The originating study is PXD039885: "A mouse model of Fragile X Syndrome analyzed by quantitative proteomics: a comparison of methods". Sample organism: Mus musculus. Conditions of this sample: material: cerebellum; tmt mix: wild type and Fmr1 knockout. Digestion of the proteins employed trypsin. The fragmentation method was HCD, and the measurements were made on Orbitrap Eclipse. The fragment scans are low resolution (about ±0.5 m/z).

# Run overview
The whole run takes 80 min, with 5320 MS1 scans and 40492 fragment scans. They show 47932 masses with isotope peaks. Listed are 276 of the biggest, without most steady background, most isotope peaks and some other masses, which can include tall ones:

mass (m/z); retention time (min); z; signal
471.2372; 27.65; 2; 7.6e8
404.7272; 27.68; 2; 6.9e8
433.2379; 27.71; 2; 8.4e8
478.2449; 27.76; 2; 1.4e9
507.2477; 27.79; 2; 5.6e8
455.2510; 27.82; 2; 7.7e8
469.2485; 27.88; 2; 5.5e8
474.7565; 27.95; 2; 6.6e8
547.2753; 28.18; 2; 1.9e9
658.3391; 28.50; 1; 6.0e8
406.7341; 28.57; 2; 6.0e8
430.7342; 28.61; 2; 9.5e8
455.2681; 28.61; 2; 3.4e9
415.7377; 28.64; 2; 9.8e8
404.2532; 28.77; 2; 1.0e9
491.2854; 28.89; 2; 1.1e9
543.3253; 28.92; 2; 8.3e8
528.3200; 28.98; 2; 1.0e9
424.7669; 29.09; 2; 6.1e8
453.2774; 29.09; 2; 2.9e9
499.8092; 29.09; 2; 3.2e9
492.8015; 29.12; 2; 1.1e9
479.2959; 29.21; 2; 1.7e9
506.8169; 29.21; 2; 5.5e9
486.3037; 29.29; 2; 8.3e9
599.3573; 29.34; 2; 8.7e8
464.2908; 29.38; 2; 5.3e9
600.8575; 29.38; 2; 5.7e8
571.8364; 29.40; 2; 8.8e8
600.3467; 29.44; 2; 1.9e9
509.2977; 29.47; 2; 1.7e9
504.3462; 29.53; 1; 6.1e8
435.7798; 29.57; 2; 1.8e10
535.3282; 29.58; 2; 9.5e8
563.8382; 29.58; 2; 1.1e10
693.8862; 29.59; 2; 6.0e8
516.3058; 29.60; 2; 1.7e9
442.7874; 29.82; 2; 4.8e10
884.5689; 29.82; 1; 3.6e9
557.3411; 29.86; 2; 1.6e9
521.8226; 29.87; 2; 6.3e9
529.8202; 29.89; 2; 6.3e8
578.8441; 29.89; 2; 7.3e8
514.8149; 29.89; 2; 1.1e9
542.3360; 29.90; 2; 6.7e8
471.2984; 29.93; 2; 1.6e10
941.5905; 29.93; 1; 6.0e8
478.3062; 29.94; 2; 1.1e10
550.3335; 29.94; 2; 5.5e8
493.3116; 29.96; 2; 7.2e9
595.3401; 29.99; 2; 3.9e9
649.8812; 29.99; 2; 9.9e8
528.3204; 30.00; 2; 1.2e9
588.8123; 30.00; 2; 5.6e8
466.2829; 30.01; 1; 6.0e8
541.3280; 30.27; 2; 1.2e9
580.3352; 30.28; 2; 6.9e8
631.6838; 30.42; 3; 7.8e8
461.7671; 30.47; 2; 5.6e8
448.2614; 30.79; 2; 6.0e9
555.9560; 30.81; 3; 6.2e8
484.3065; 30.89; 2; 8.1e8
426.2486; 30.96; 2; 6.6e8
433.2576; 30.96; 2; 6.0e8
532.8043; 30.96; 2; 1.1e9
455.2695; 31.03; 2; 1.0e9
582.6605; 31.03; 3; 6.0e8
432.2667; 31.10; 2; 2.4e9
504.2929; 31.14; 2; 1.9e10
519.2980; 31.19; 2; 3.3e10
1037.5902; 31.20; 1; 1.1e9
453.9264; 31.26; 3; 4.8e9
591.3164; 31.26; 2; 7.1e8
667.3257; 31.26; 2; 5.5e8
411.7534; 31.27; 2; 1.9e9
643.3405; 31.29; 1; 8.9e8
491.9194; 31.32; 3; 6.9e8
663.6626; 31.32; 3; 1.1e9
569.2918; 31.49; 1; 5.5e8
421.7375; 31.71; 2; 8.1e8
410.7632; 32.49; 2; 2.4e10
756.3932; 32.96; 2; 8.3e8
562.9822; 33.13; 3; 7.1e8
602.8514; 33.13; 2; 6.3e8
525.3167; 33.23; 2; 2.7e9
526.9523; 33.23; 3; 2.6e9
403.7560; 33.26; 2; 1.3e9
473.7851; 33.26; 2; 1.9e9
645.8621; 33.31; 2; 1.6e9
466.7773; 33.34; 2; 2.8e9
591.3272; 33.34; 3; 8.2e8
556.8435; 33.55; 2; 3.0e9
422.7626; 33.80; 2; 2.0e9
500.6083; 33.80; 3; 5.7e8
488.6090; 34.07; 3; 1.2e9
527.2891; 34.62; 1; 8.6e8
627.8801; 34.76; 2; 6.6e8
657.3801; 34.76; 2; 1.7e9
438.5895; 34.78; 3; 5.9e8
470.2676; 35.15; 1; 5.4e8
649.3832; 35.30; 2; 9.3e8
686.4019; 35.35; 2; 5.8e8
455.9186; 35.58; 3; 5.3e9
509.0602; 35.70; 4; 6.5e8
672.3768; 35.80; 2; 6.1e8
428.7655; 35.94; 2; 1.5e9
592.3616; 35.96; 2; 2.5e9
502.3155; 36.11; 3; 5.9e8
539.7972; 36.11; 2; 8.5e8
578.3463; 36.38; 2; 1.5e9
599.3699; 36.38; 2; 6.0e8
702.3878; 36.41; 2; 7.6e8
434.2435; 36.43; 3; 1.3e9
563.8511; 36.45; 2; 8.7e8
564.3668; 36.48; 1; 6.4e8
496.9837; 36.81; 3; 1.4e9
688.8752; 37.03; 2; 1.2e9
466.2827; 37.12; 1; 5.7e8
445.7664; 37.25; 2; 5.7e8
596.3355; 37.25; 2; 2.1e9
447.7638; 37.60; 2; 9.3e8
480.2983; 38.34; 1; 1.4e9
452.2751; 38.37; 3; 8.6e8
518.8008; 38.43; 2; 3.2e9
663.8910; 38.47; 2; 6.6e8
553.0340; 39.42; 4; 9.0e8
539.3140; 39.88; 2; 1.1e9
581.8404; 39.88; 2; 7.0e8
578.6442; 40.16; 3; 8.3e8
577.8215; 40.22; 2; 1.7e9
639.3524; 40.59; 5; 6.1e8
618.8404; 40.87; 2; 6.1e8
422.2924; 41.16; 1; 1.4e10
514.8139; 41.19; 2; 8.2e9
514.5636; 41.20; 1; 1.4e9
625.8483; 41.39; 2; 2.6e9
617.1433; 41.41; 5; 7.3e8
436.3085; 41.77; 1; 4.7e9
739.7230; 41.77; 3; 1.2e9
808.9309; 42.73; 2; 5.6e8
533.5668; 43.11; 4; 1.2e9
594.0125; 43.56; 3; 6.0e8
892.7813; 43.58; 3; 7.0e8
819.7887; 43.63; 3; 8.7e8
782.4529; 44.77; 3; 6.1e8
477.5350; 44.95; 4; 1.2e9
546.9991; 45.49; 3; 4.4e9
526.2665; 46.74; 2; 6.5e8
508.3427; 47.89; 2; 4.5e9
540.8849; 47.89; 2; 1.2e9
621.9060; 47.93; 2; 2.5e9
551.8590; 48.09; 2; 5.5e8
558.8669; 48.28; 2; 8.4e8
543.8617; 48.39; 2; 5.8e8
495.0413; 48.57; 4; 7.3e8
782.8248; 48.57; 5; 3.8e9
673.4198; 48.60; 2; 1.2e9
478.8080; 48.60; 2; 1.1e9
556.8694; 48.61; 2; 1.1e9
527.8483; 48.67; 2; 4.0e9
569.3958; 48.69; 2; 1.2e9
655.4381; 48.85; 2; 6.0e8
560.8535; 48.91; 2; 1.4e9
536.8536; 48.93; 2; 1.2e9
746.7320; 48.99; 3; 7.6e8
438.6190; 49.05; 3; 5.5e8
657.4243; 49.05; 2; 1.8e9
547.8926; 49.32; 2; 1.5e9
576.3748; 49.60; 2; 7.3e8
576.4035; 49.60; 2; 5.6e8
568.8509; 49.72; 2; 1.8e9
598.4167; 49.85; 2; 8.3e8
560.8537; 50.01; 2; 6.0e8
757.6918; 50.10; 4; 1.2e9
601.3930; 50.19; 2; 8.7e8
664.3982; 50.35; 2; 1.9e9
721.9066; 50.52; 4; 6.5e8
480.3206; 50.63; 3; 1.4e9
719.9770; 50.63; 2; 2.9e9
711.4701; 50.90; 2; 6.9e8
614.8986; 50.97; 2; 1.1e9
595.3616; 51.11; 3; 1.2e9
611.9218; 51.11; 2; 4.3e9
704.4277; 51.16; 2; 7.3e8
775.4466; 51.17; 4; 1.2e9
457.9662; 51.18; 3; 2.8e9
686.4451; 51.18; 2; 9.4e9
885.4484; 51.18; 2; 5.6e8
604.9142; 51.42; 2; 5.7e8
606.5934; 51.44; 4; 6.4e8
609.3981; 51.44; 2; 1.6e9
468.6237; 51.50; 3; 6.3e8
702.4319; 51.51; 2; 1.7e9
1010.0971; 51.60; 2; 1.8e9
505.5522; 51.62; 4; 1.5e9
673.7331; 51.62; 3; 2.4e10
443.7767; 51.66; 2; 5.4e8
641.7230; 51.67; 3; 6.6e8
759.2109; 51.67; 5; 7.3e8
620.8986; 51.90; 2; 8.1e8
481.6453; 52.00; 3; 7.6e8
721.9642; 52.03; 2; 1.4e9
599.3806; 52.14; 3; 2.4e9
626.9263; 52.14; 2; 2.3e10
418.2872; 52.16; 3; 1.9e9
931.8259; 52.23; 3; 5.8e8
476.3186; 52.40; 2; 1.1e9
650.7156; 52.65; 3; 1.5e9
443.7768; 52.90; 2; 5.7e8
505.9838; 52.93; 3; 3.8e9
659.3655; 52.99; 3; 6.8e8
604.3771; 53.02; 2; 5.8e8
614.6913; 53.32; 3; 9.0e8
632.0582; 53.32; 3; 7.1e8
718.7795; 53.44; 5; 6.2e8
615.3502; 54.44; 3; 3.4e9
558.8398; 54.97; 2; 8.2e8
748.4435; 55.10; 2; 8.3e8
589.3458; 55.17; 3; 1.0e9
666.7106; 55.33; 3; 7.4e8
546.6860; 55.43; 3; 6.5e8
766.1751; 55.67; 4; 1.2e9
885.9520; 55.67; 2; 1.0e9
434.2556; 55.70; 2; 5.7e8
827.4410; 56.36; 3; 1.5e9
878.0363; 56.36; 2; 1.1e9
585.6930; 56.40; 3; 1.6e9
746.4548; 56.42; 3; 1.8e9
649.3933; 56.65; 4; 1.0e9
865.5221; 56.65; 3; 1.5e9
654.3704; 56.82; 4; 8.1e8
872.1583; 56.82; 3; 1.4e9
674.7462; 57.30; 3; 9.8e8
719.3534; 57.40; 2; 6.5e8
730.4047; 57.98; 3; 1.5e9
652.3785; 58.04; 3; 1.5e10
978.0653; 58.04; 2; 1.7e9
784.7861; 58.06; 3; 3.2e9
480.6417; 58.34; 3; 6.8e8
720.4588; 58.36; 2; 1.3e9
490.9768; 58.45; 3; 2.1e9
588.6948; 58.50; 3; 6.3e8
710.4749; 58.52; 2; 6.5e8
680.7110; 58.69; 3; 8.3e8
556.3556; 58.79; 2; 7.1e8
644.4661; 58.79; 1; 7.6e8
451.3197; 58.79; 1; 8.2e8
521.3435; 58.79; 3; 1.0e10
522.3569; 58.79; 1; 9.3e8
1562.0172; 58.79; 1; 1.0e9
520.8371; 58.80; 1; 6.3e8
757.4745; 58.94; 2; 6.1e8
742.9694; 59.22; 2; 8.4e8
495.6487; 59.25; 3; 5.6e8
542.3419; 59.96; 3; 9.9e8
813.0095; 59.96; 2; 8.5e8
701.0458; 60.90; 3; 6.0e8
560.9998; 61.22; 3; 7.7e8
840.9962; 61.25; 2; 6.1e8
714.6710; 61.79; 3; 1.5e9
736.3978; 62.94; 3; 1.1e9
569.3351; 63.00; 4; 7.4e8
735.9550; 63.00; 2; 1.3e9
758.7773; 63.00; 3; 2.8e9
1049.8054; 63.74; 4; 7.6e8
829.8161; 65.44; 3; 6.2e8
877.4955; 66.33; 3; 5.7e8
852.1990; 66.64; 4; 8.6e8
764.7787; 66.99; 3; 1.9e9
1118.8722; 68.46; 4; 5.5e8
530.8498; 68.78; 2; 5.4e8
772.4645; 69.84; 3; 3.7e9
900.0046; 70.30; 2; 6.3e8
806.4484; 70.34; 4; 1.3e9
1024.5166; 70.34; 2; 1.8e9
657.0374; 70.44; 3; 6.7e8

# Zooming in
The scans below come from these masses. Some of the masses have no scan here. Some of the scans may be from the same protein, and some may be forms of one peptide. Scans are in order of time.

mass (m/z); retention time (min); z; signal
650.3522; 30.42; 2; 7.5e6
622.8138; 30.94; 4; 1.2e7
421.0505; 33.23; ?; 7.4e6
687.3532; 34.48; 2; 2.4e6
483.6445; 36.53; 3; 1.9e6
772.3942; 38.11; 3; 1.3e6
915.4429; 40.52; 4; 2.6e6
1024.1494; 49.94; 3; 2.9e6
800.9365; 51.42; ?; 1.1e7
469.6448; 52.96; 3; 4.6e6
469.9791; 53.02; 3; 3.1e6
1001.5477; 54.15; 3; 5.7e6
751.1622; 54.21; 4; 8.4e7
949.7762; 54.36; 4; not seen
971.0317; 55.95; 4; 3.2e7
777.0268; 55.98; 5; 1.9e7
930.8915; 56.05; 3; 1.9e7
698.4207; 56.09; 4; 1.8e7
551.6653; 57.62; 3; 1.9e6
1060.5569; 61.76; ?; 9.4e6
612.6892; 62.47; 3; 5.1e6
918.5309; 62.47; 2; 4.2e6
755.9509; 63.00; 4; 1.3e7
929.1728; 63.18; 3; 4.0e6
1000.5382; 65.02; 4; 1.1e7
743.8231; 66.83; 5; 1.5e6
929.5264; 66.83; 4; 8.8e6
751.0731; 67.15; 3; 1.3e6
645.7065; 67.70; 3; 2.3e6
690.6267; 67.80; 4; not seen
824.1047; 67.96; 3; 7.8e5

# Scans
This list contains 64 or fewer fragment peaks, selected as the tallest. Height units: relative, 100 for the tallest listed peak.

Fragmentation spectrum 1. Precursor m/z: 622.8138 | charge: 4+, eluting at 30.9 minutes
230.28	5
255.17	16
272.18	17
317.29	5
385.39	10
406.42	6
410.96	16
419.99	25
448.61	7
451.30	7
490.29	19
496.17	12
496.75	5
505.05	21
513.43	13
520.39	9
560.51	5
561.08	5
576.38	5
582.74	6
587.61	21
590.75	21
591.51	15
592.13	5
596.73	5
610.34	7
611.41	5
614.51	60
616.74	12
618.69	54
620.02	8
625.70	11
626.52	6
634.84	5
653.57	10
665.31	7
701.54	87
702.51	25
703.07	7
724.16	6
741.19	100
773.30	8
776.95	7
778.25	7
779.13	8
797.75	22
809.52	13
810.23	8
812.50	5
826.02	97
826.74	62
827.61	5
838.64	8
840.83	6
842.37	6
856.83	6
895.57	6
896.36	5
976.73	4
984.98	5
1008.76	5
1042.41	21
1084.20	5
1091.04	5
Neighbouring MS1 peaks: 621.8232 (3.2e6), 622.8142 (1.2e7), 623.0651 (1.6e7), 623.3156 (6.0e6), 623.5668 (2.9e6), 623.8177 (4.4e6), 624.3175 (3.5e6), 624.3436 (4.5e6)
First choice: (tmtpro)-TNSSDSERSPDLGHSTQIPR, 99%
Fragment annotation:
m/z 272.18: y2
m/z 385.39: y3
m/z 513.43: y4
m/z 614.51: y5
m/z 701.54: y6
m/z 838.64: y7
m/z 419.99: y7++
m/z 895.57: y8
m/z 1008.76: y9
m/z 505.05: y9++
m/z 984.98: y18++
m/z 1042.41: y19++
m/z 406.42: b1
m/z 520.39: b2
m/z 809.52: b5
m/z 741.19: b11++
m/z 797.75: b12++
m/z 826.02: b13++
m/z 255.17: y2-NH3
m/z 618.69: prec-H2O++++
m/z 702.51: y6 isotope

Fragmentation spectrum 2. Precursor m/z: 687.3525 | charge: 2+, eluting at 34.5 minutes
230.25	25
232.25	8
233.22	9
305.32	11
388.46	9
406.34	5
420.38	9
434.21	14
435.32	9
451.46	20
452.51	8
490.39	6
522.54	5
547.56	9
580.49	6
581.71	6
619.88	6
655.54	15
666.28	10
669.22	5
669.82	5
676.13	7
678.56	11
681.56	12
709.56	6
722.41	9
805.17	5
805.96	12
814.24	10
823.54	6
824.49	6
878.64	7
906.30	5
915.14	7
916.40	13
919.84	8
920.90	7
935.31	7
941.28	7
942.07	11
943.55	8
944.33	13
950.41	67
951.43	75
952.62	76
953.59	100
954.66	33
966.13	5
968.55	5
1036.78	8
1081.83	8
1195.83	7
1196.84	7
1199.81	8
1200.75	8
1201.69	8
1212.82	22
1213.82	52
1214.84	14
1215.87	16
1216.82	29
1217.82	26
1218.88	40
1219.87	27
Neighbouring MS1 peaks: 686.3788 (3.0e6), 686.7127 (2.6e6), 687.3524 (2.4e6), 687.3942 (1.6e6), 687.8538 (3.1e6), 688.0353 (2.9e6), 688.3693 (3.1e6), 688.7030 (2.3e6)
First choice: (tmtpro)-DSASGLSNYR, 75%
Fragment annotation:
m/z 709.56: y6
m/z 420.38: b1
m/z 722.41: b5
m/z 1199.81: b9
m/z 434.21: y3-H2O or y8++
m/z 678.56: prec-H2O++

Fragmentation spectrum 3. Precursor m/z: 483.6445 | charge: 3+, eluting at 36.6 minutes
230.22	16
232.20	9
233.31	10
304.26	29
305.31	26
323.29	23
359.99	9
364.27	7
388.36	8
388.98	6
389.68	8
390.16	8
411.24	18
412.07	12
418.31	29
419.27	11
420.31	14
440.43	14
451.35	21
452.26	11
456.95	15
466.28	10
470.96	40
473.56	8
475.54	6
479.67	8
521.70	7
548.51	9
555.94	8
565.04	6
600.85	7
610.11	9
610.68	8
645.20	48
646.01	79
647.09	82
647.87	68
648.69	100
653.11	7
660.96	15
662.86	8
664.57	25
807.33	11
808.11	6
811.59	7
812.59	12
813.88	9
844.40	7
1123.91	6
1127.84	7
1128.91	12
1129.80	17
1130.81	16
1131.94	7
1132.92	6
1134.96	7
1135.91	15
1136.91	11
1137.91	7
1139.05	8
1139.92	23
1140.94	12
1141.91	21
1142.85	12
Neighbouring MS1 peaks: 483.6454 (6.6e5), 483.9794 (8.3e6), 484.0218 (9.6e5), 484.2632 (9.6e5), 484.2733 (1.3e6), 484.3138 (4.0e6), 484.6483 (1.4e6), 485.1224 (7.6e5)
First choice: (tmtpro)-NQVPVRK(tmtpro), 55%
Fragment annotation:
m/z 451.35: y1
m/z 304.26: y2++

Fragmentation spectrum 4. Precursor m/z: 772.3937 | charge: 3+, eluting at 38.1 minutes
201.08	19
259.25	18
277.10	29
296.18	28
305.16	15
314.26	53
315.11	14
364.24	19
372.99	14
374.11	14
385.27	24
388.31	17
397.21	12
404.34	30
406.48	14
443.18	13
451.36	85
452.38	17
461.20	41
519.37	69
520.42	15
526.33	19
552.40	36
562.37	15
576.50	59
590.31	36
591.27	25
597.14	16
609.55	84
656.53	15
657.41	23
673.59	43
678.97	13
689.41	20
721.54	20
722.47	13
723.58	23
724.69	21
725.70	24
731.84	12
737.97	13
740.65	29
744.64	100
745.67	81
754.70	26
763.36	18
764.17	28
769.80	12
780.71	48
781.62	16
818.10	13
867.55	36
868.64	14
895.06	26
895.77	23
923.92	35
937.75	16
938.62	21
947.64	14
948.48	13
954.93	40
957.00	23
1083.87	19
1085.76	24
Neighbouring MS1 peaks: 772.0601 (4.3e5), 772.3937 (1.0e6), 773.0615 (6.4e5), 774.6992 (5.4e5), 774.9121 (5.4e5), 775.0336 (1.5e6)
First choice: (tmtpro)-VDGPVPSEM(ox)ESSGNGTK(tmtpro), 99%
Fragment annotation:
m/z 451.36: y1
m/z 552.40: y2
m/z 277.10: y2++
m/z 609.55: y3
m/z 723.58: y4
m/z 780.71: y5
m/z 867.55: y6
m/z 954.93: y7
m/z 1083.87: y8
m/z 404.34: b1
m/z 519.37: b2
m/z 576.50: b3
m/z 673.59: b4
m/z 1085.76: b8
m/z 938.62: b7-H2O
m/z 452.38: y1 isotope
m/z 520.42: b2 isotope
m/z 781.62: y5 isotope
m/z 868.64: y6 isotope

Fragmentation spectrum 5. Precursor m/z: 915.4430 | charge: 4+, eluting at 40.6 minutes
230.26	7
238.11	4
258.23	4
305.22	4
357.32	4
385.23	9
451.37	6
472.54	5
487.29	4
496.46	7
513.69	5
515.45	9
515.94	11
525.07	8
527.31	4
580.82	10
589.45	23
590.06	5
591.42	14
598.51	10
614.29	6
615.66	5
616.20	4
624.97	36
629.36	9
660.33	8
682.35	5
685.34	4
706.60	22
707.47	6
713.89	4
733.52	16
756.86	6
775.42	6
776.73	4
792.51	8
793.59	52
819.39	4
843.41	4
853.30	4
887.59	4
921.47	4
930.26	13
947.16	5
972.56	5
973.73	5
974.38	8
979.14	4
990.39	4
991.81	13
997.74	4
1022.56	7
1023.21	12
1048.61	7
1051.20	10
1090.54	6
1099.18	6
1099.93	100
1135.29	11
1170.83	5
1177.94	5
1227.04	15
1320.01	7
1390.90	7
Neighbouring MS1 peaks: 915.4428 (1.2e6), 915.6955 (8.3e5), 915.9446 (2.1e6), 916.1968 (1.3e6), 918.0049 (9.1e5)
First choice: (tmtpro)-NTADSPTGEAAAAPGPSSSAC(cam)LDAGRNDDFK(tmtpro), 99%
Fragment annotation:
m/z 451.37: y1
m/z 598.51: y2
m/z 1227.04: y8
m/z 974.38: y15++
m/z 1051.20: y17++
m/z 1099.93: y18++
m/z 733.52: y18+++
m/z 1135.29: y19++
m/z 1170.83: y20++
m/z 591.42: b3
m/z 706.60: b4
m/z 793.59: b5
m/z 991.81: b7
m/z 1048.61: b8
m/z 525.07: b8++
m/z 1177.94: b9
m/z 589.45: b9++
m/z 624.97: b10++
m/z 1320.01: b11
m/z 1390.90: b12
m/z 973.73: b7-H2O
m/z 707.47: b4 isotope

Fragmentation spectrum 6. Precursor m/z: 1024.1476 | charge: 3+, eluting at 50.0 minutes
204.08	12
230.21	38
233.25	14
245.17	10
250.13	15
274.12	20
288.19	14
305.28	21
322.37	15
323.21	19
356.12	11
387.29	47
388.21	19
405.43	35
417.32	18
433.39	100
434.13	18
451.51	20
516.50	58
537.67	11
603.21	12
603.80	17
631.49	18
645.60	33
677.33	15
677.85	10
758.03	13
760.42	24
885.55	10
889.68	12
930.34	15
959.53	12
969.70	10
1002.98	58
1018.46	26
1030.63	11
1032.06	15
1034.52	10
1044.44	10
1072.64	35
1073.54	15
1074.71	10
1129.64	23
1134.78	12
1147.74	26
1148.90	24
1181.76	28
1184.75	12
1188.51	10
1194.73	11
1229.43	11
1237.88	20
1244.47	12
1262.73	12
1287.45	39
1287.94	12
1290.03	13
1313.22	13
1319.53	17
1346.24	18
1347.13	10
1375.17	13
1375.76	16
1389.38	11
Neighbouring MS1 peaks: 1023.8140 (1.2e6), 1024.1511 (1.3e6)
First choice: (tmtpro)-QPDK(tmtpro)EFC(cam)FM(ox)DEEEEDEIRV isolated at M+1, 99%
Fragment annotation:
m/z 274.12: y2
m/z 387.29: y3
m/z 516.50: y4
m/z 631.49: y5
m/z 760.42: y6
m/z 889.68: y7
m/z 1018.46: y8
m/z 1147.74: y9
m/z 1262.73: y10
m/z 1319.53: y18++
m/z 433.39: b1
m/z 645.60: b3
m/z 405.43: a1

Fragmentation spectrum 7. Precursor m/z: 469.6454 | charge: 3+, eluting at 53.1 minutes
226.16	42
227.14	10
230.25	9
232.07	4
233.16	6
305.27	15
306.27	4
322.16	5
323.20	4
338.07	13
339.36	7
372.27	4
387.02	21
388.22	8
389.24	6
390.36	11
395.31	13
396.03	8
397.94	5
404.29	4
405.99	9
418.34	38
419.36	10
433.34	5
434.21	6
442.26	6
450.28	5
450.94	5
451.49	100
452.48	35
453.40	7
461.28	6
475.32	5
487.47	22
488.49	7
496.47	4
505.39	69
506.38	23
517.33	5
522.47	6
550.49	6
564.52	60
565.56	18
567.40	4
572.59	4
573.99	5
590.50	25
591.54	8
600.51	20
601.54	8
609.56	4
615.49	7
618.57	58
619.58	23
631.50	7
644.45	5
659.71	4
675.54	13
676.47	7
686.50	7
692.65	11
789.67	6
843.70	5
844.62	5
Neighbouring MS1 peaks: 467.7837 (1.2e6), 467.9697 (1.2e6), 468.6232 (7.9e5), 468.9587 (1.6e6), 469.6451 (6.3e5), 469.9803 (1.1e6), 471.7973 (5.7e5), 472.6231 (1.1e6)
First choice: (tmtpro)-ISIPQIK(tmtpro), 98%
Fragment annotation:
m/z 451.49: y1
m/z 564.52: y2
m/z 692.65: y3
m/z 789.67: y4
m/z 395.31: y4++
m/z 418.34: b1
m/z 505.39: b2
m/z 618.57: b3
m/z 843.70: b5
m/z 675.54: y3-NH3
m/z 487.47: b2-H2O
m/z 600.51: b3-H2O
m/z 390.36: a1
m/z 590.50: a3
m/z 419.36: b1 isotope
m/z 452.48: y1 isotope
m/z 488.49: b2-H2O isotope
m/z 506.38: b2 isotope
m/z 565.56: y2 isotope
m/z 601.54: b3-H2O isotope
m/z 619.58: b3 isotope
m/z 676.47: y3-NH3 isotope

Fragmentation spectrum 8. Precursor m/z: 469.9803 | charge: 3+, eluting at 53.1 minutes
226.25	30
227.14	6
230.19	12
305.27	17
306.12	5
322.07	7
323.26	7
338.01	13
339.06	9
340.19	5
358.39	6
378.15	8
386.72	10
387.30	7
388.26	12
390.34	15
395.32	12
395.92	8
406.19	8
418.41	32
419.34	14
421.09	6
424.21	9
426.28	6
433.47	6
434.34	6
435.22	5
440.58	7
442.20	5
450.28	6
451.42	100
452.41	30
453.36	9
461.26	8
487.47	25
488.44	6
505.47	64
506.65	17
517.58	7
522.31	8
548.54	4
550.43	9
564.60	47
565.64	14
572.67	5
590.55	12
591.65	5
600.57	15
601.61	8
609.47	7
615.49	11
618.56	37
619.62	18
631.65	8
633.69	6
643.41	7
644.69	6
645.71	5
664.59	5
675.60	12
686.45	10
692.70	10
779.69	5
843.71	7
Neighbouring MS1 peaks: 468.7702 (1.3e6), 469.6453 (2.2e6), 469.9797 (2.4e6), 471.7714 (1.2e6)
First choice: (tmtpro)-ISIPQIK(tmtpro) isolated at M+1, 99%
Fragment annotation:
m/z 451.42: y1
m/z 226.25: y1++
m/z 564.60: y2
m/z 692.70: y3
m/z 395.32: y4++
m/z 418.41: b1
m/z 505.47: b2
m/z 618.56: b3
m/z 358.39: b4++
m/z 843.71: b5
m/z 433.47: y1-H2O
m/z 675.60: y3-NH3
m/z 487.47: b2-H2O
m/z 600.57: b3-H2O
m/z 390.34: a1
m/z 590.55: a3
m/z 452.41: y1 isotope
m/z 488.44: b2-H2O isotope
m/z 506.65: b2 isotope
m/z 565.64: y2 isotope
m/z 601.61: b3-H2O isotope
m/z 619.62: b3 isotope

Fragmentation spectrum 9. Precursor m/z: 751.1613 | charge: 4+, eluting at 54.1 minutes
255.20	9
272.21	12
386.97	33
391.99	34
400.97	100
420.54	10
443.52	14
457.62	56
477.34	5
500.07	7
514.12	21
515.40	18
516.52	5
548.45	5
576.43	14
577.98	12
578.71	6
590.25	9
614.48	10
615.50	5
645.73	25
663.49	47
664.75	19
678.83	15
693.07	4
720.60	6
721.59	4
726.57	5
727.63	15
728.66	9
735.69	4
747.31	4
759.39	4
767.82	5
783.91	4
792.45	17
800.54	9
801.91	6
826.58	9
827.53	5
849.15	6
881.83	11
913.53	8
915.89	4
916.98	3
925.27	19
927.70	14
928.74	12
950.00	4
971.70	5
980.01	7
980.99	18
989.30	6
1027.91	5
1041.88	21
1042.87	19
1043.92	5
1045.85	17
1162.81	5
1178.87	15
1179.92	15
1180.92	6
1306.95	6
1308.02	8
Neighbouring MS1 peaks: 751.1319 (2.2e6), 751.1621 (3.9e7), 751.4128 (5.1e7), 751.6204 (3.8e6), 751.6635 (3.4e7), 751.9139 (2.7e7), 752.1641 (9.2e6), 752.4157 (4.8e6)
First choice: (tmtpro)-DGVSHLIQSGGLGGLQHNTVLVGWPR, 99%
Fragment annotation:
m/z 272.21: y2
m/z 515.40: y4
m/z 614.48: y5
m/z 727.63: y6
m/z 826.58: y7
m/z 927.70: y8
m/z 1041.88: y9
m/z 1178.87: y10
m/z 590.25: y10++
m/z 1306.95: y11
m/z 767.82: y14++
m/z 420.54: b1
m/z 477.34: b2
m/z 576.43: b3
m/z 663.49: b4
m/z 800.54: b5
m/z 400.97: b5++
m/z 913.53: b6
m/z 457.62: b6++
m/z 514.12: b7++
m/z 577.98: b8++
m/z 678.83: b11++
m/z 980.99: b17++
m/z 255.20: y2-NH3
m/z 548.45: a3
m/z 391.99: b5-H2O++ or a1
m/z 516.52: y4 isotope
m/z 827.53: y7 isotope

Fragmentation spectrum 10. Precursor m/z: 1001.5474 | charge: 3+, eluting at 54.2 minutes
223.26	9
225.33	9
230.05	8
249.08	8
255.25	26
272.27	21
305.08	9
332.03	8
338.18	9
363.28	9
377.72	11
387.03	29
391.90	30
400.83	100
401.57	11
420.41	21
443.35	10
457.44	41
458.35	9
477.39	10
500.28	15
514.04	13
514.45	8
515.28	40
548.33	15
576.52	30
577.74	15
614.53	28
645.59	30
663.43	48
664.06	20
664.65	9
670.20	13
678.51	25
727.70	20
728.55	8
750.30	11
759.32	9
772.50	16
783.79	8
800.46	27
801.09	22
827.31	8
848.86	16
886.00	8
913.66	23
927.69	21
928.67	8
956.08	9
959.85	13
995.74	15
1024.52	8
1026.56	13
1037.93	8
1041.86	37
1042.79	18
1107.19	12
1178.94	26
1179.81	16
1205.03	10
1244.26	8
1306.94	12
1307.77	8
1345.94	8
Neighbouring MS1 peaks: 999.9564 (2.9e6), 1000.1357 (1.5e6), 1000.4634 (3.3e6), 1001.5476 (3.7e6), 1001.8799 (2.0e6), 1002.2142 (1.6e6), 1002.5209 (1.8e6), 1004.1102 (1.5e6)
First choice: (tmtpro)-DGVSHLIQSGGLGGLQHNTVLVGWPR isolated at M+1, 98%
Fragment annotation:
m/z 272.27: y2
m/z 230.05: y3++
m/z 515.28: y4
m/z 614.53: y5
m/z 727.70: y6
m/z 927.69: y8
m/z 1041.86: y9
m/z 1178.94: y10
m/z 1306.94: y11
m/z 420.41: b1
m/z 477.39: b2
m/z 576.52: b3
m/z 663.43: b4
m/z 800.46: b5
m/z 400.83: b5++
m/z 913.66: b6
m/z 457.44: b6++
m/z 1026.56: b7
m/z 514.04: b7++
m/z 678.51: b11++
m/z 848.86: b15++
m/z 1244.26: b22++
m/z 255.25: y2-NH3
m/z 1024.52: y9-NH3
m/z 645.59: b4-H2O
m/z 728.55: y6 isotope
m/z 928.67: y8 isotope
m/z 1042.79: y9 isotope
m/z 1179.81: y10 isotope
m/z 1307.77: y11 isotope

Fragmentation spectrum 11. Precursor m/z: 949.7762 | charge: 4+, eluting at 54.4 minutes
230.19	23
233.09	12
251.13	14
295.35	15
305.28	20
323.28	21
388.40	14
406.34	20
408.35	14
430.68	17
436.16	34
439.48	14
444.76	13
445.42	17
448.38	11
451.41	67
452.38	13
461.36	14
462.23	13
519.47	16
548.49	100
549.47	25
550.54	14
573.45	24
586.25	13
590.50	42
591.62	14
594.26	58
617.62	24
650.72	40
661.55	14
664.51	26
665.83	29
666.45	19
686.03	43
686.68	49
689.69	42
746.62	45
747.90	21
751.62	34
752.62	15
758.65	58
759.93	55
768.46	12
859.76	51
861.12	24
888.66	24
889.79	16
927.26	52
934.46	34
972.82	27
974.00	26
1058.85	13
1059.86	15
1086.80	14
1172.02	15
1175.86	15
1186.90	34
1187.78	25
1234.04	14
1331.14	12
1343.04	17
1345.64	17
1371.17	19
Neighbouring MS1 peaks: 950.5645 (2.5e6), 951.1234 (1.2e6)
First choice: (tmtpro)-TLAVGLINM(ox)AEVM(ox)QHPNEGALVLGLHSNVK(tmtpro), 98%
Fragment annotation:
m/z 451.41: y1
m/z 550.54: y2
m/z 664.51: y3
m/z 751.62: y4
m/z 888.66: y5
m/z 406.34: b1
m/z 519.47: b2
m/z 590.50: b3
m/z 689.69: b4
m/z 746.62: b5
m/z 859.76: b6
m/z 972.82: b7
m/z 1086.80: b8
m/z 661.55: a4
m/z 1058.85: y7 or a8
m/z 1172.02: b19++ or y8
m/z 452.38: y1 isotope
m/z 591.62: b3 isotope
m/z 752.62: y4 isotope
m/z 889.79: y5 isotope

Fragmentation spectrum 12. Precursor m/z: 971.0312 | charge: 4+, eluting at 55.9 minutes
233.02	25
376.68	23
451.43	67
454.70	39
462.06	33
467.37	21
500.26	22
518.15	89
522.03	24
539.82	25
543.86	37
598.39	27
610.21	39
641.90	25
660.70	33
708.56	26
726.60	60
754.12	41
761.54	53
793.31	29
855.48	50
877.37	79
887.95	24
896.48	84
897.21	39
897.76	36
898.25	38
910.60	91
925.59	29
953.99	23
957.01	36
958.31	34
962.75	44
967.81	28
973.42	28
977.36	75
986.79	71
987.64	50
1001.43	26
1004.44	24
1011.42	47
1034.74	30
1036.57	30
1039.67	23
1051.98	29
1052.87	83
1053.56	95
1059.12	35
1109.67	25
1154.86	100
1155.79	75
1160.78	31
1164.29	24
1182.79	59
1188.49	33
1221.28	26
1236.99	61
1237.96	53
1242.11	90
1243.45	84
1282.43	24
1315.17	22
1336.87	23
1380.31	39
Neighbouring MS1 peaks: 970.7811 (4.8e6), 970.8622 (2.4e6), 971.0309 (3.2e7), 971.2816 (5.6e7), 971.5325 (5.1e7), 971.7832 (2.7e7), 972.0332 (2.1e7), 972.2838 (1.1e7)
First choice: (tmtpro)-ALK(tmtpro)LPSTGEGTQFYLFEHVDNAQQFK(tmtpro), 99%
Fragment annotation:
m/z 451.43: y1
m/z 598.39: y2
m/z 726.60: y3
m/z 925.59: y5
m/z 1039.67: y6
m/z 1154.86: y7
m/z 1109.67: y15++
m/z 1034.74: b4
m/z 518.15: b4++
m/z 610.21: b6++
m/z 660.70: b7++
m/z 1051.98: b14++
m/z 1315.17: b18++
m/z 1052.87: b23+++
m/z 708.56: y3-H2O
m/z 1155.79: y7 isotope

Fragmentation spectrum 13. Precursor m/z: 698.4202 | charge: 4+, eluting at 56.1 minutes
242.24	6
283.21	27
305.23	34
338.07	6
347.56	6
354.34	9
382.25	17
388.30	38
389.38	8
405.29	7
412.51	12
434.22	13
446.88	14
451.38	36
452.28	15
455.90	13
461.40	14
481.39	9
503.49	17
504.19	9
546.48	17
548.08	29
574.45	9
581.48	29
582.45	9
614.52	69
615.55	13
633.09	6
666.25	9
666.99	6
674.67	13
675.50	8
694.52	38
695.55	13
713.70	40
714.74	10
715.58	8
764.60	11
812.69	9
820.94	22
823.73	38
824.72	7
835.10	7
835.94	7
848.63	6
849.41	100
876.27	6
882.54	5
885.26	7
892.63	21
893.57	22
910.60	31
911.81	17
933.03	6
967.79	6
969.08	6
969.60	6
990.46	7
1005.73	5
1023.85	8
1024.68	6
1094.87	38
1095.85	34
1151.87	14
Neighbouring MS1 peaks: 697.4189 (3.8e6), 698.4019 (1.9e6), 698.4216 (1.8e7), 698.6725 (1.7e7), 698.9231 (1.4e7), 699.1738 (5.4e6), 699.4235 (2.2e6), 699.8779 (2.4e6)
First choice: (tmtpro)-EFIESLQLK(tmtpro)PGQVVYK(tmtpro), 99%
Fragment annotation:
m/z 451.38: y1
m/z 614.52: y2
m/z 713.70: y3
m/z 812.69: y4
m/z 1094.87: y7
m/z 548.08: y7++
m/z 820.94: y9++
m/z 434.22: b1
m/z 581.48: b2
m/z 694.52: b3
m/z 823.73: b4
m/z 412.51: b4++
m/z 910.60: b5
m/z 1023.85: b6
m/z 1151.87: b7
m/z 633.09: b8++
m/z 849.41: b9++
m/z 990.46: b12++
m/z 892.63: b5-H2O
m/z 1005.73: b6-H2O
m/z 452.28: y1 isotope
m/z 582.45: b2 isotope
m/z 615.55: y2 isotope
m/z 695.55: b3 isotope
m/z 714.74: y3 isotope
m/z 824.72: b4 isotope
m/z 1024.68: b6 isotope

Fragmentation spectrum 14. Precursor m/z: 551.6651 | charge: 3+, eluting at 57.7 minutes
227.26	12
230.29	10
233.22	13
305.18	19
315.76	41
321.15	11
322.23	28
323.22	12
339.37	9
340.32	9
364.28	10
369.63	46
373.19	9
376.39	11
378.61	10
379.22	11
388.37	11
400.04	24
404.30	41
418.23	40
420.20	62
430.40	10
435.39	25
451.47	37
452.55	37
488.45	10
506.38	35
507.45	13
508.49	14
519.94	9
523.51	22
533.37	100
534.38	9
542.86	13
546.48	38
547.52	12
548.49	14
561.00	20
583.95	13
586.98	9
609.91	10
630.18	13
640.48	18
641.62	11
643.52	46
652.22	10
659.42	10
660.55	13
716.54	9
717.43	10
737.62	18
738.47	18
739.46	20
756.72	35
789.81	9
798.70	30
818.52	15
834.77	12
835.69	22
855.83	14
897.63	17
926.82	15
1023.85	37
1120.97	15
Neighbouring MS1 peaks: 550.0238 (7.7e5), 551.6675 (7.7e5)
First choice: (tmtpro)-DIPPAVLHAFLR, 99%
Fragment annotation:
m/z 435.39: y3
m/z 506.38: y4
m/z 643.52: y5
m/z 756.72: y6
m/z 379.22: y6++
m/z 855.83: y7
m/z 926.82: y8
m/z 1023.85: y9
m/z 1120.97: y10
m/z 561.00: y10++
m/z 420.20: b1
m/z 533.37: b2
m/z 798.70: b5
m/z 897.63: b6
m/z 609.91: b9++
m/z 488.45: y4-H2O
m/z 507.45: y4 isotope
m/z 534.38: b2 isotope

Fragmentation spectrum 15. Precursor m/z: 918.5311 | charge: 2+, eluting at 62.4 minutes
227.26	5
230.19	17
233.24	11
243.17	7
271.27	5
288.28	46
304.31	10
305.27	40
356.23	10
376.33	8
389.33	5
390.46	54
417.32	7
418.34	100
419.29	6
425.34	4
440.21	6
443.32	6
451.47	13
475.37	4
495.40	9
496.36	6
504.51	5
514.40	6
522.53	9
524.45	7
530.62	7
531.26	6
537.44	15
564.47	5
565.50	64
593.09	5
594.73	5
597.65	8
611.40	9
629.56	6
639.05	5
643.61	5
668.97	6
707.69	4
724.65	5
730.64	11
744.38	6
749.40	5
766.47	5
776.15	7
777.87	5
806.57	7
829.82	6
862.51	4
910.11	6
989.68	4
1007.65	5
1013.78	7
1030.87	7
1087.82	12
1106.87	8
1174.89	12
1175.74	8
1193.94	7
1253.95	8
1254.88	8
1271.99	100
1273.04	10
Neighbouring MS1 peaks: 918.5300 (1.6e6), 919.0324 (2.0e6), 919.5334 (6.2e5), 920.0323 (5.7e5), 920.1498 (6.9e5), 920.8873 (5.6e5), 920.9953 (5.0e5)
First choice: (tmtpro)-IFPSGNSVSILELR, 99%
Fragment annotation:
m/z 288.28: y2
m/z 417.32: y3
m/z 530.62: y4
m/z 643.61: y5
m/z 730.64: y6
m/z 829.82: y7
m/z 1030.87: y9
m/z 1087.82: y10
m/z 1174.89: y11
m/z 1271.99: y12
m/z 418.34: b1
m/z 565.50: b2
m/z 806.57: b5
m/z 1007.65: b7
m/z 1106.87: b8
m/z 1193.94: b9
m/z 271.27: y2-NH3
m/z 1013.78: y9-NH3
m/z 1253.95: y12-H2O
m/z 1254.88: y12-NH3
m/z 989.68: b7-H2O
m/z 390.46: a1
m/z 537.44: a2
m/z 419.29: b1 isotope
m/z 1273.04: y12 isotope

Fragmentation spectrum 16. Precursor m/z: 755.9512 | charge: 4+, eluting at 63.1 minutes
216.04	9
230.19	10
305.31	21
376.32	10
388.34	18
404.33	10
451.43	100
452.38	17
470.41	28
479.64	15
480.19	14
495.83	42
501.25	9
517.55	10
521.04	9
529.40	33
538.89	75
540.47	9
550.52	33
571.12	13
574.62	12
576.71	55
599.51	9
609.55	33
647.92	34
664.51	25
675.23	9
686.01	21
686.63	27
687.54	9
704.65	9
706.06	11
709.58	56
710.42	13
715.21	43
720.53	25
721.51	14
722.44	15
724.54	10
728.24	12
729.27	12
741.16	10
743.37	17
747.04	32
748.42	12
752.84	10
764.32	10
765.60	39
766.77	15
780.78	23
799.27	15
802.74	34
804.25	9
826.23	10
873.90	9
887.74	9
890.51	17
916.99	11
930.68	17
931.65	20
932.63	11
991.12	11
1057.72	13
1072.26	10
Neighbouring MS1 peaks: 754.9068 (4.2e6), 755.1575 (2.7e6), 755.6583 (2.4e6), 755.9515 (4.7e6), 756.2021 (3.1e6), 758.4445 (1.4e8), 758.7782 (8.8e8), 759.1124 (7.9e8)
First choice: (tmtpro)-VIGIDHIK(tmtpro)ELVDDSITNVK(tmtpro), 99%
Fragment annotation:
m/z 451.43: y1
m/z 550.52: y2
m/z 664.51: y3
m/z 765.60: y4
m/z 647.92: y9++
m/z 704.65: y10++
m/z 404.33: b1
m/z 517.55: b2
m/z 574.62: b3
m/z 802.74: b5
m/z 470.41: b6++
m/z 743.37: b8++
m/z 538.89: b9+++
m/z 576.71: b10+++
m/z 609.55: b11+++
m/z 1072.26: b14++
m/z 715.21: b14+++
m/z 376.32: a1
m/z 452.38: y1 isotope
m/z 766.77: y4 isotope

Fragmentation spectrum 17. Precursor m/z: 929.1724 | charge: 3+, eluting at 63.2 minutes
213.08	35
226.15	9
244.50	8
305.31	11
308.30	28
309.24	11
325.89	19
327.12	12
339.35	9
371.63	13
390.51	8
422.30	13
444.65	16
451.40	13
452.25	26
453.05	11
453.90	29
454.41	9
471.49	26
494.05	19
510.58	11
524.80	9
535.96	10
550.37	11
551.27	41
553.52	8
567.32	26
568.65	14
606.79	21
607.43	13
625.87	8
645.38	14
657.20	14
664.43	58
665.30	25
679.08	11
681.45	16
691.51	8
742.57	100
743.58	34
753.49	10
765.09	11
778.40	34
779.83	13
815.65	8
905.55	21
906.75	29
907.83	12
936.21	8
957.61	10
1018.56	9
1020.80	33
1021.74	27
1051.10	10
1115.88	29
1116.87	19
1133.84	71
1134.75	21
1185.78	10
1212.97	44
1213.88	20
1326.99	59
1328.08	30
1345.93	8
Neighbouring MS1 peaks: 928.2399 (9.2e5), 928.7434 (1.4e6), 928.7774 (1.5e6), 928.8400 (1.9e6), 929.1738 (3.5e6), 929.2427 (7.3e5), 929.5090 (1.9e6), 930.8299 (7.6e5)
First choice: (tmtpro)-FVLNQNLPDLGGPPLYPGPTGSAR isolated at M+1, 99%
Fragment annotation:
m/z 390.51: y4
m/z 645.38: y7
m/z 742.57: y8
m/z 905.55: y9
m/z 1018.56: y10
m/z 1212.97: y12
m/z 1326.99: y14
m/z 551.27: b2
m/z 906.75: b5
m/z 1020.80: b6
m/z 1133.84: b7
m/z 1345.93: b9
m/z 778.40: y16++ or b12-H2O++
m/z 1115.88: y11 or b7-H2O
m/z 743.58: y8 isotope
m/z 907.83: b5 isotope
m/z 1021.74: b6 isotope
m/z 1134.75: b7 isotope
m/z 1328.08: y14 isotope

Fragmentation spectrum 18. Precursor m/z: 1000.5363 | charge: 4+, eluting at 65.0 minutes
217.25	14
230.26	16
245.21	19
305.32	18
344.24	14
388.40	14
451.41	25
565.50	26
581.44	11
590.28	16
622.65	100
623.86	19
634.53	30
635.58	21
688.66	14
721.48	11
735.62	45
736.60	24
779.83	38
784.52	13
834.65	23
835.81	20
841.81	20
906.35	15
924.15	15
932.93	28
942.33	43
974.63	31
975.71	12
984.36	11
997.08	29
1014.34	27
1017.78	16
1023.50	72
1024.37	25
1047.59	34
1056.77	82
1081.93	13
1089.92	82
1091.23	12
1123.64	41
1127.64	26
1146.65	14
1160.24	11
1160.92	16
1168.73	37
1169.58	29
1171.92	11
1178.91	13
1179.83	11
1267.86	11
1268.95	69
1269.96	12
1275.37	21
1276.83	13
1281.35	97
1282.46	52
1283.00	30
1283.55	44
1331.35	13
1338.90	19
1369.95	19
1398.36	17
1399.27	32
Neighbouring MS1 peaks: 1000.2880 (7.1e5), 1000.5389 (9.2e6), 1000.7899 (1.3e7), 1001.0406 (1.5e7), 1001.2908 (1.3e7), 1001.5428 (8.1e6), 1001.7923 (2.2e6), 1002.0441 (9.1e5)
First choice: (tmtpro)-TLDSWRDEFLIQASPRDPENFPFVVLGNK(tmtpro), 90%
Fragment annotation:
m/z 451.41: y1
m/z 565.50: y2
m/z 622.65: y3
m/z 735.62: y4
m/z 834.65: y5
m/z 1160.24: y18++
m/z 634.53: b3
m/z 721.48: b4
m/z 984.36: b14++
m/z 1281.35: b19++
m/z 784.52: b10++ or y11++
m/z 736.60: y4 isotope

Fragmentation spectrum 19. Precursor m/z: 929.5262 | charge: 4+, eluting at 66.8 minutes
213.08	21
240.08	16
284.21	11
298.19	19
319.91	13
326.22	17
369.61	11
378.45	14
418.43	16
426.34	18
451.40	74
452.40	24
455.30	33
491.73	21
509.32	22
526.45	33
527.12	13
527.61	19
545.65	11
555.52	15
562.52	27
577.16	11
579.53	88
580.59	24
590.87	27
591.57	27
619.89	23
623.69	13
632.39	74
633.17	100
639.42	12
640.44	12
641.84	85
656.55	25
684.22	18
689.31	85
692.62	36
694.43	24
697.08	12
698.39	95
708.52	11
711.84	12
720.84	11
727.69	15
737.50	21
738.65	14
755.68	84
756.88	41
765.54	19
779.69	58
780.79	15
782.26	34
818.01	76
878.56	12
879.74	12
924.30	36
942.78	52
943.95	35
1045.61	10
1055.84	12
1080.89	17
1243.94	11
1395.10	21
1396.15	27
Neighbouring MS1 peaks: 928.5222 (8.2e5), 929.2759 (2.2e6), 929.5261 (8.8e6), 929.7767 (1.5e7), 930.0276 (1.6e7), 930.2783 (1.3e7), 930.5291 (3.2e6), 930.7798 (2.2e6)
First choice: (tmtpro)-LHTVPEAQTLPAAPDLEALSLSTLYSIQK(tmtpro), 99%
Fragment annotation:
m/z 451.40: y1
m/z 579.53: y2
m/z 692.62: y3
m/z 779.69: y4
m/z 942.78: y5
m/z 1055.84: y6
m/z 1243.94: y8
m/z 418.43: b1
m/z 555.52: b2
m/z 656.55: b3
m/z 755.68: b4
m/z 378.45: b4++
m/z 491.73: b6++
m/z 527.12: b7++
m/z 641.84: b9++
m/z 1395.10: b10
m/z 698.39: b10++
m/z 782.26: b12++
m/z 562.52: y2-NH3
m/z 452.40: y1 isotope
m/z 580.59: y2 isotope
m/z 756.88: b4 isotope
m/z 780.79: y4 isotope
m/z 943.95: y5 isotope

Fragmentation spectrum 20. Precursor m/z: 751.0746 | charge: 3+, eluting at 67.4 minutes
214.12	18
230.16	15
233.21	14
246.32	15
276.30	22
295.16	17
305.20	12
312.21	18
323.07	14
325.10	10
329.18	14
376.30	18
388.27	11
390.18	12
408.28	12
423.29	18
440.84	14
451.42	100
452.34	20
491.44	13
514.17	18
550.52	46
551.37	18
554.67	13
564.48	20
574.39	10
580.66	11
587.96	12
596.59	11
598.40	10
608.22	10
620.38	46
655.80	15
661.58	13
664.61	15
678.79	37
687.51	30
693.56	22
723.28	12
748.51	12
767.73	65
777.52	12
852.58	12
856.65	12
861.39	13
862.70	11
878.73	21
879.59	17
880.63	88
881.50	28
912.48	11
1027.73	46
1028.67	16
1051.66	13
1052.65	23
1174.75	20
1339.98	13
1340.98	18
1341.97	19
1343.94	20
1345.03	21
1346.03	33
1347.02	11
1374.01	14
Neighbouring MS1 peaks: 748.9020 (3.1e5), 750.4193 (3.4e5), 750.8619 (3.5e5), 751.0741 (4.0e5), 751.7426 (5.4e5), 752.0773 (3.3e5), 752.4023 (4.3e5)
First choice: (tmtpro)-WEFIFM(ox)QAEAQVK(tmtpro), 98%
Fragment annotation:
m/z 451.42: y1
m/z 550.52: y2
m/z 878.73: y5
m/z 491.44: b1
m/z 620.38: b2
m/z 767.73: b3
m/z 880.63: b4
m/z 1027.73: b5
m/z 1174.75: b6
m/z 587.96: b6++
m/z 687.51: b8++
m/z 661.58: y3-NH3
m/z 862.70: b4-H2O
m/z 678.79: y3 or b8-H2O++
m/z 452.34: y1 isotope
m/z 551.37: y2 isotope
m/z 881.50: b4 isotope
m/z 1028.67: b5 isotope

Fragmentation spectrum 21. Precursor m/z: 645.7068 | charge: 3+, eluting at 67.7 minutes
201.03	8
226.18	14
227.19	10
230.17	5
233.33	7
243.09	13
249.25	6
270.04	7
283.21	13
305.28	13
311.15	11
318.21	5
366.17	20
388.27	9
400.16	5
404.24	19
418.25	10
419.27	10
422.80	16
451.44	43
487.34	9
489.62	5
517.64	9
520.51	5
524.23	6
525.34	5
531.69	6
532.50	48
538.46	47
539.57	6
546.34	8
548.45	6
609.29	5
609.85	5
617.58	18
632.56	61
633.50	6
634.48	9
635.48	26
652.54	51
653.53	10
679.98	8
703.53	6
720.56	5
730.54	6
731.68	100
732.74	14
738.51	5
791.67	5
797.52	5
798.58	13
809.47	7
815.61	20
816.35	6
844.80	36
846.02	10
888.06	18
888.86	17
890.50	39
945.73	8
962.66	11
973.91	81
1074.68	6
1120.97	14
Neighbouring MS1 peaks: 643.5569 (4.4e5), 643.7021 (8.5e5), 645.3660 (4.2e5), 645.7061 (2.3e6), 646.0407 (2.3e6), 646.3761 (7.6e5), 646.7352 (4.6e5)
First choice: (tmtpro)-VLDVLEFYNSK(tmtpro), 99%
Fragment annotation:
m/z 451.44: y1
m/z 538.46: y2
m/z 270.04: y2++
m/z 652.54: y3
m/z 815.61: y4
m/z 962.66: y5
m/z 546.34: y6++
m/z 517.64: b2
m/z 632.56: b3
m/z 731.68: b4
m/z 844.80: b5
m/z 422.80: b5++
m/z 973.91: b6
m/z 487.34: b6++
m/z 520.51: y2-H2O
m/z 634.48: y3-H2O
m/z 635.48: y3-NH3
m/z 797.52: y4-H2O
m/z 798.58: y4-NH3
m/z 1074.68: y6-NH3
m/z 539.57: y2 isotope
m/z 653.53: y3 isotope
m/z 732.74: b4 isotope

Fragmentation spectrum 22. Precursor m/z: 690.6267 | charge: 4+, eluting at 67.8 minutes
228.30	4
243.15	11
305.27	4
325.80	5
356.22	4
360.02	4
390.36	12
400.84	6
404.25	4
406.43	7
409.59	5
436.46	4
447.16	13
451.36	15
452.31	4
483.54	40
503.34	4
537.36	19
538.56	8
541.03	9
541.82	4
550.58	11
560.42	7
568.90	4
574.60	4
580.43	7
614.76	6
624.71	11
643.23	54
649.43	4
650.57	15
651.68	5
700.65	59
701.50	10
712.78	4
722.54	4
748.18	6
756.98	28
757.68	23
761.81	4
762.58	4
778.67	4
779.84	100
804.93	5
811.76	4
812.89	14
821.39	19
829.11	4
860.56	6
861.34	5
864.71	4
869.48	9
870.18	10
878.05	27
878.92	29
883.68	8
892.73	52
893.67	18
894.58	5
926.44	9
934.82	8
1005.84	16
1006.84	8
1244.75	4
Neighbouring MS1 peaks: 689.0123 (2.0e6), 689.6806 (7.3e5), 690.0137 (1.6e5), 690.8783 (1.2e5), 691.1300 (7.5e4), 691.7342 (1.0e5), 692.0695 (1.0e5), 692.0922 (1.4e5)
First choice: (tmtpro)-TMLELLNQLDGFDSRGDVK(tmtpro), 99%
Fragment annotation:
m/z 451.36: y1
m/z 550.58: y2
m/z 722.54: y4
m/z 483.54: y6++
m/z 541.03: y7++
m/z 643.23: y9++
m/z 700.65: y10++
m/z 756.98: y11++
m/z 821.39: y12++
m/z 878.05: y13++
m/z 934.82: y14++
m/z 406.43: b1
m/z 537.36: b2
m/z 650.57: b3
m/z 390.36: b4++
m/z 892.73: b5
m/z 447.16: b5++
m/z 1005.84: b6
m/z 624.71: b8++
m/z 864.71: a5
m/z 779.84: b4 or y18-H2O+++
m/z 452.31: y1 isotope
m/z 538.56: b2 isotope
m/z 651.68: b3 isotope
m/z 893.67: b5 isotope
m/z 1006.84: b6 isotope

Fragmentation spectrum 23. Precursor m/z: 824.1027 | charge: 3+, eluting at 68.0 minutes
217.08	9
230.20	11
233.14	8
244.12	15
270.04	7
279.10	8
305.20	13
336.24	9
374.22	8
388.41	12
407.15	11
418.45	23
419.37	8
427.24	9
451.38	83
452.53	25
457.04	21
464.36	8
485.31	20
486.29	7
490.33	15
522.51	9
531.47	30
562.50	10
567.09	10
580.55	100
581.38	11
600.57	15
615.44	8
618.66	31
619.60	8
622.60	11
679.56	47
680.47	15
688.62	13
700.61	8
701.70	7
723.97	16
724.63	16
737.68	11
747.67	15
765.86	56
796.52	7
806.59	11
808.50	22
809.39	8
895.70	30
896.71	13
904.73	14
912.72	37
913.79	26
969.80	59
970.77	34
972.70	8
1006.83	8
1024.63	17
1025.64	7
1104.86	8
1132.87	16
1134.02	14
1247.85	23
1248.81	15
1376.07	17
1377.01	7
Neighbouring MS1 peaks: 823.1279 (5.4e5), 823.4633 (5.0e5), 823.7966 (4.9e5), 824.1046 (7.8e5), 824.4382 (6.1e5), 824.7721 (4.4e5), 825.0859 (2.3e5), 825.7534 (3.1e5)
First choice: (tmtpro)-LLSFFGYDQAESEVEK(tmtpro), 99%
Fragment annotation:
m/z 451.38: y1
m/z 580.55: y2
m/z 679.56: y3
m/z 808.50: y4
m/z 895.70: y5
m/z 1024.63: y6
m/z 418.45: b1
m/z 531.47: b2
m/z 618.66: b3
m/z 765.86: b4
m/z 912.72: b5
m/z 969.80: b6
m/z 1132.87: b7
m/z 1247.85: b8
m/z 1376.07: b9
m/z 688.62: b9++
m/z 723.97: b10++
m/z 562.50: y2-H2O
m/z 600.57: b3-H2O
m/z 747.67: b4-H2O
m/z 615.44: b8-H2O++
m/z 737.68: a4
m/z 1104.86: a7
m/z 419.37: b1 isotope
m/z 452.53: y1 isotope
m/z 581.38: y2 isotope
m/z 619.60: b3 isotope
m/z 680.47: y3 isotope
m/z 809.39: y4 isotope
m/z 913.79: b5 isotope
m/z 1025.64: y6 isotope
m/z 1134.02: b7 isotope
m/z 1248.81: b8 isotope
m/z 1377.01: b9 isotope

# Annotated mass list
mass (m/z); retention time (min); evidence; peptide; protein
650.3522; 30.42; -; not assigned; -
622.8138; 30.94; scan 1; (tmtpro)-TNSSDSERSPDLGHSTQIPR; Pacs1
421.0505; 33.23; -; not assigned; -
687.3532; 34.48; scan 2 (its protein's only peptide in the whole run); (tmtpro)-DSASGLSNYR (uncertain); Slco4a1, if the peptide is right (rests on one peptide)
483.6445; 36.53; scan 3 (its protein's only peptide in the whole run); (tmtpro)-NQVPVRK(tmtpro) (uncertain); D7Ertd443e, if the peptide is right (rests on one peptide)
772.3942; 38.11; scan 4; (tmtpro)-VDGPVPSEM(ox)ESSGNGTK(tmtpro); Mia2
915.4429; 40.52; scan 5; (tmtpro)-NTADSPTGEAAAAPGPSSSAC(cam)LDAGRNDDFK(tmtpro); Nhsl2
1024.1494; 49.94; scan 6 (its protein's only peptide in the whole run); (tmtpro)-QPDK(tmtpro)EFC(cam)FM(ox)DEEEEDEIRV isolated at M+1; Cdc42ep4 (rests on one peptide)
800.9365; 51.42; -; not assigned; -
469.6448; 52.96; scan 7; (tmtpro)-ISIPQIK(tmtpro); Vps13d
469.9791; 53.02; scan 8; (tmtpro)-ISIPQIK(tmtpro) isolated at M+1; Vps13d
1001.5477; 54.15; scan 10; (tmtpro)-DGVSHLIQSGGLGGLQHNTVLVGWPR isolated at M+1; Slc12a5
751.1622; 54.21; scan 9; (tmtpro)-DGVSHLIQSGGLGGLQHNTVLVGWPR; Slc12a5
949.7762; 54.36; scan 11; (tmtpro)-TLAVGLINM(ox)AEVM(ox)QHPNEGALVLGLHSNVK(tmtpro); Pacs1
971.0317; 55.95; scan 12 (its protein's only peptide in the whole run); (tmtpro)-ALK(tmtpro)LPSTGEGTQFYLFEHVDNAQQFK(tmtpro); Hmox2 (rests on one peptide)
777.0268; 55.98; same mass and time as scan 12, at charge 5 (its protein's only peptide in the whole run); (tmtpro)-ALK(tmtpro)LPSTGEGTQFYLFEHVDNAQQFK(tmtpro); Hmox2 (rests on one peptide)
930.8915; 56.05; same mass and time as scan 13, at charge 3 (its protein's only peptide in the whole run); (tmtpro)-EFIESLQLK(tmtpro)PGQVVYK(tmtpro); Zdhhc3 (rests on one peptide)
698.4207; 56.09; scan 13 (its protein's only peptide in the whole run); (tmtpro)-EFIESLQLK(tmtpro)PGQVVYK(tmtpro); Zdhhc3 (rests on one peptide)
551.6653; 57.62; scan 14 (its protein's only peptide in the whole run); (tmtpro)-DIPPAVLHAFLR; Urgcp (rests on one peptide)
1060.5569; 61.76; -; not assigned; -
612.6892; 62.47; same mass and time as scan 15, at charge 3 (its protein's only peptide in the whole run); (tmtpro)-IFPSGNSVSILELR; Tenm1 (rests on one peptide)
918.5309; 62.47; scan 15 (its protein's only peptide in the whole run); (tmtpro)-IFPSGNSVSILELR; Tenm1 (rests on one peptide)
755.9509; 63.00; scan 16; (tmtpro)-VIGIDHIK(tmtpro)ELVDDSITNVK(tmtpro); Pcmt1
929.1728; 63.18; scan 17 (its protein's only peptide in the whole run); (tmtpro)-FVLNQNLPDLGGPPLYPGPTGSAR isolated at M+1; Kank3 (rests on one peptide)
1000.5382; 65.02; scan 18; (tmtpro)-TLDSWRDEFLIQASPRDPENFPFVVLGNK(tmtpro); Rab7a
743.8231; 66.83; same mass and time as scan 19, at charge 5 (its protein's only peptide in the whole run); (tmtpro)-LHTVPEAQTLPAAPDLEALSLSTLYSIQK(tmtpro); Unk (rests on one peptide)
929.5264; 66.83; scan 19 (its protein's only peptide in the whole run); (tmtpro)-LHTVPEAQTLPAAPDLEALSLSTLYSIQK(tmtpro); Unk (rests on one peptide)
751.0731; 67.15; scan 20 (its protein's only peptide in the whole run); (tmtpro)-WEFIFM(ox)QAEAQVK(tmtpro); Rgs6 (rests on one peptide)
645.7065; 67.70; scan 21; (tmtpro)-VLDVLEFYNSK(tmtpro); Pak1
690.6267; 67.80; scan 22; (tmtpro)-TMLELLNQLDGFDSRGDVK(tmtpro); Psmc1
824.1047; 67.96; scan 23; (tmtpro)-LLSFFGYDQAESEVEK(tmtpro); Vps13d

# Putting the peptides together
- Scans 1 and 11: 2 peptides of Phosphofurin acidic cluster sorting protein 1 (Pacs1, Q8K212). These scans cover residues 208-237 and 524-543 of its 961 residues.
- Scans 7, 8 and 23: 2 peptides of Vacuolar protein sorting 13D (Vps13d, B1ART2). These scans cover residues 3951-3966 and 3992-3998 of its 4390 residues.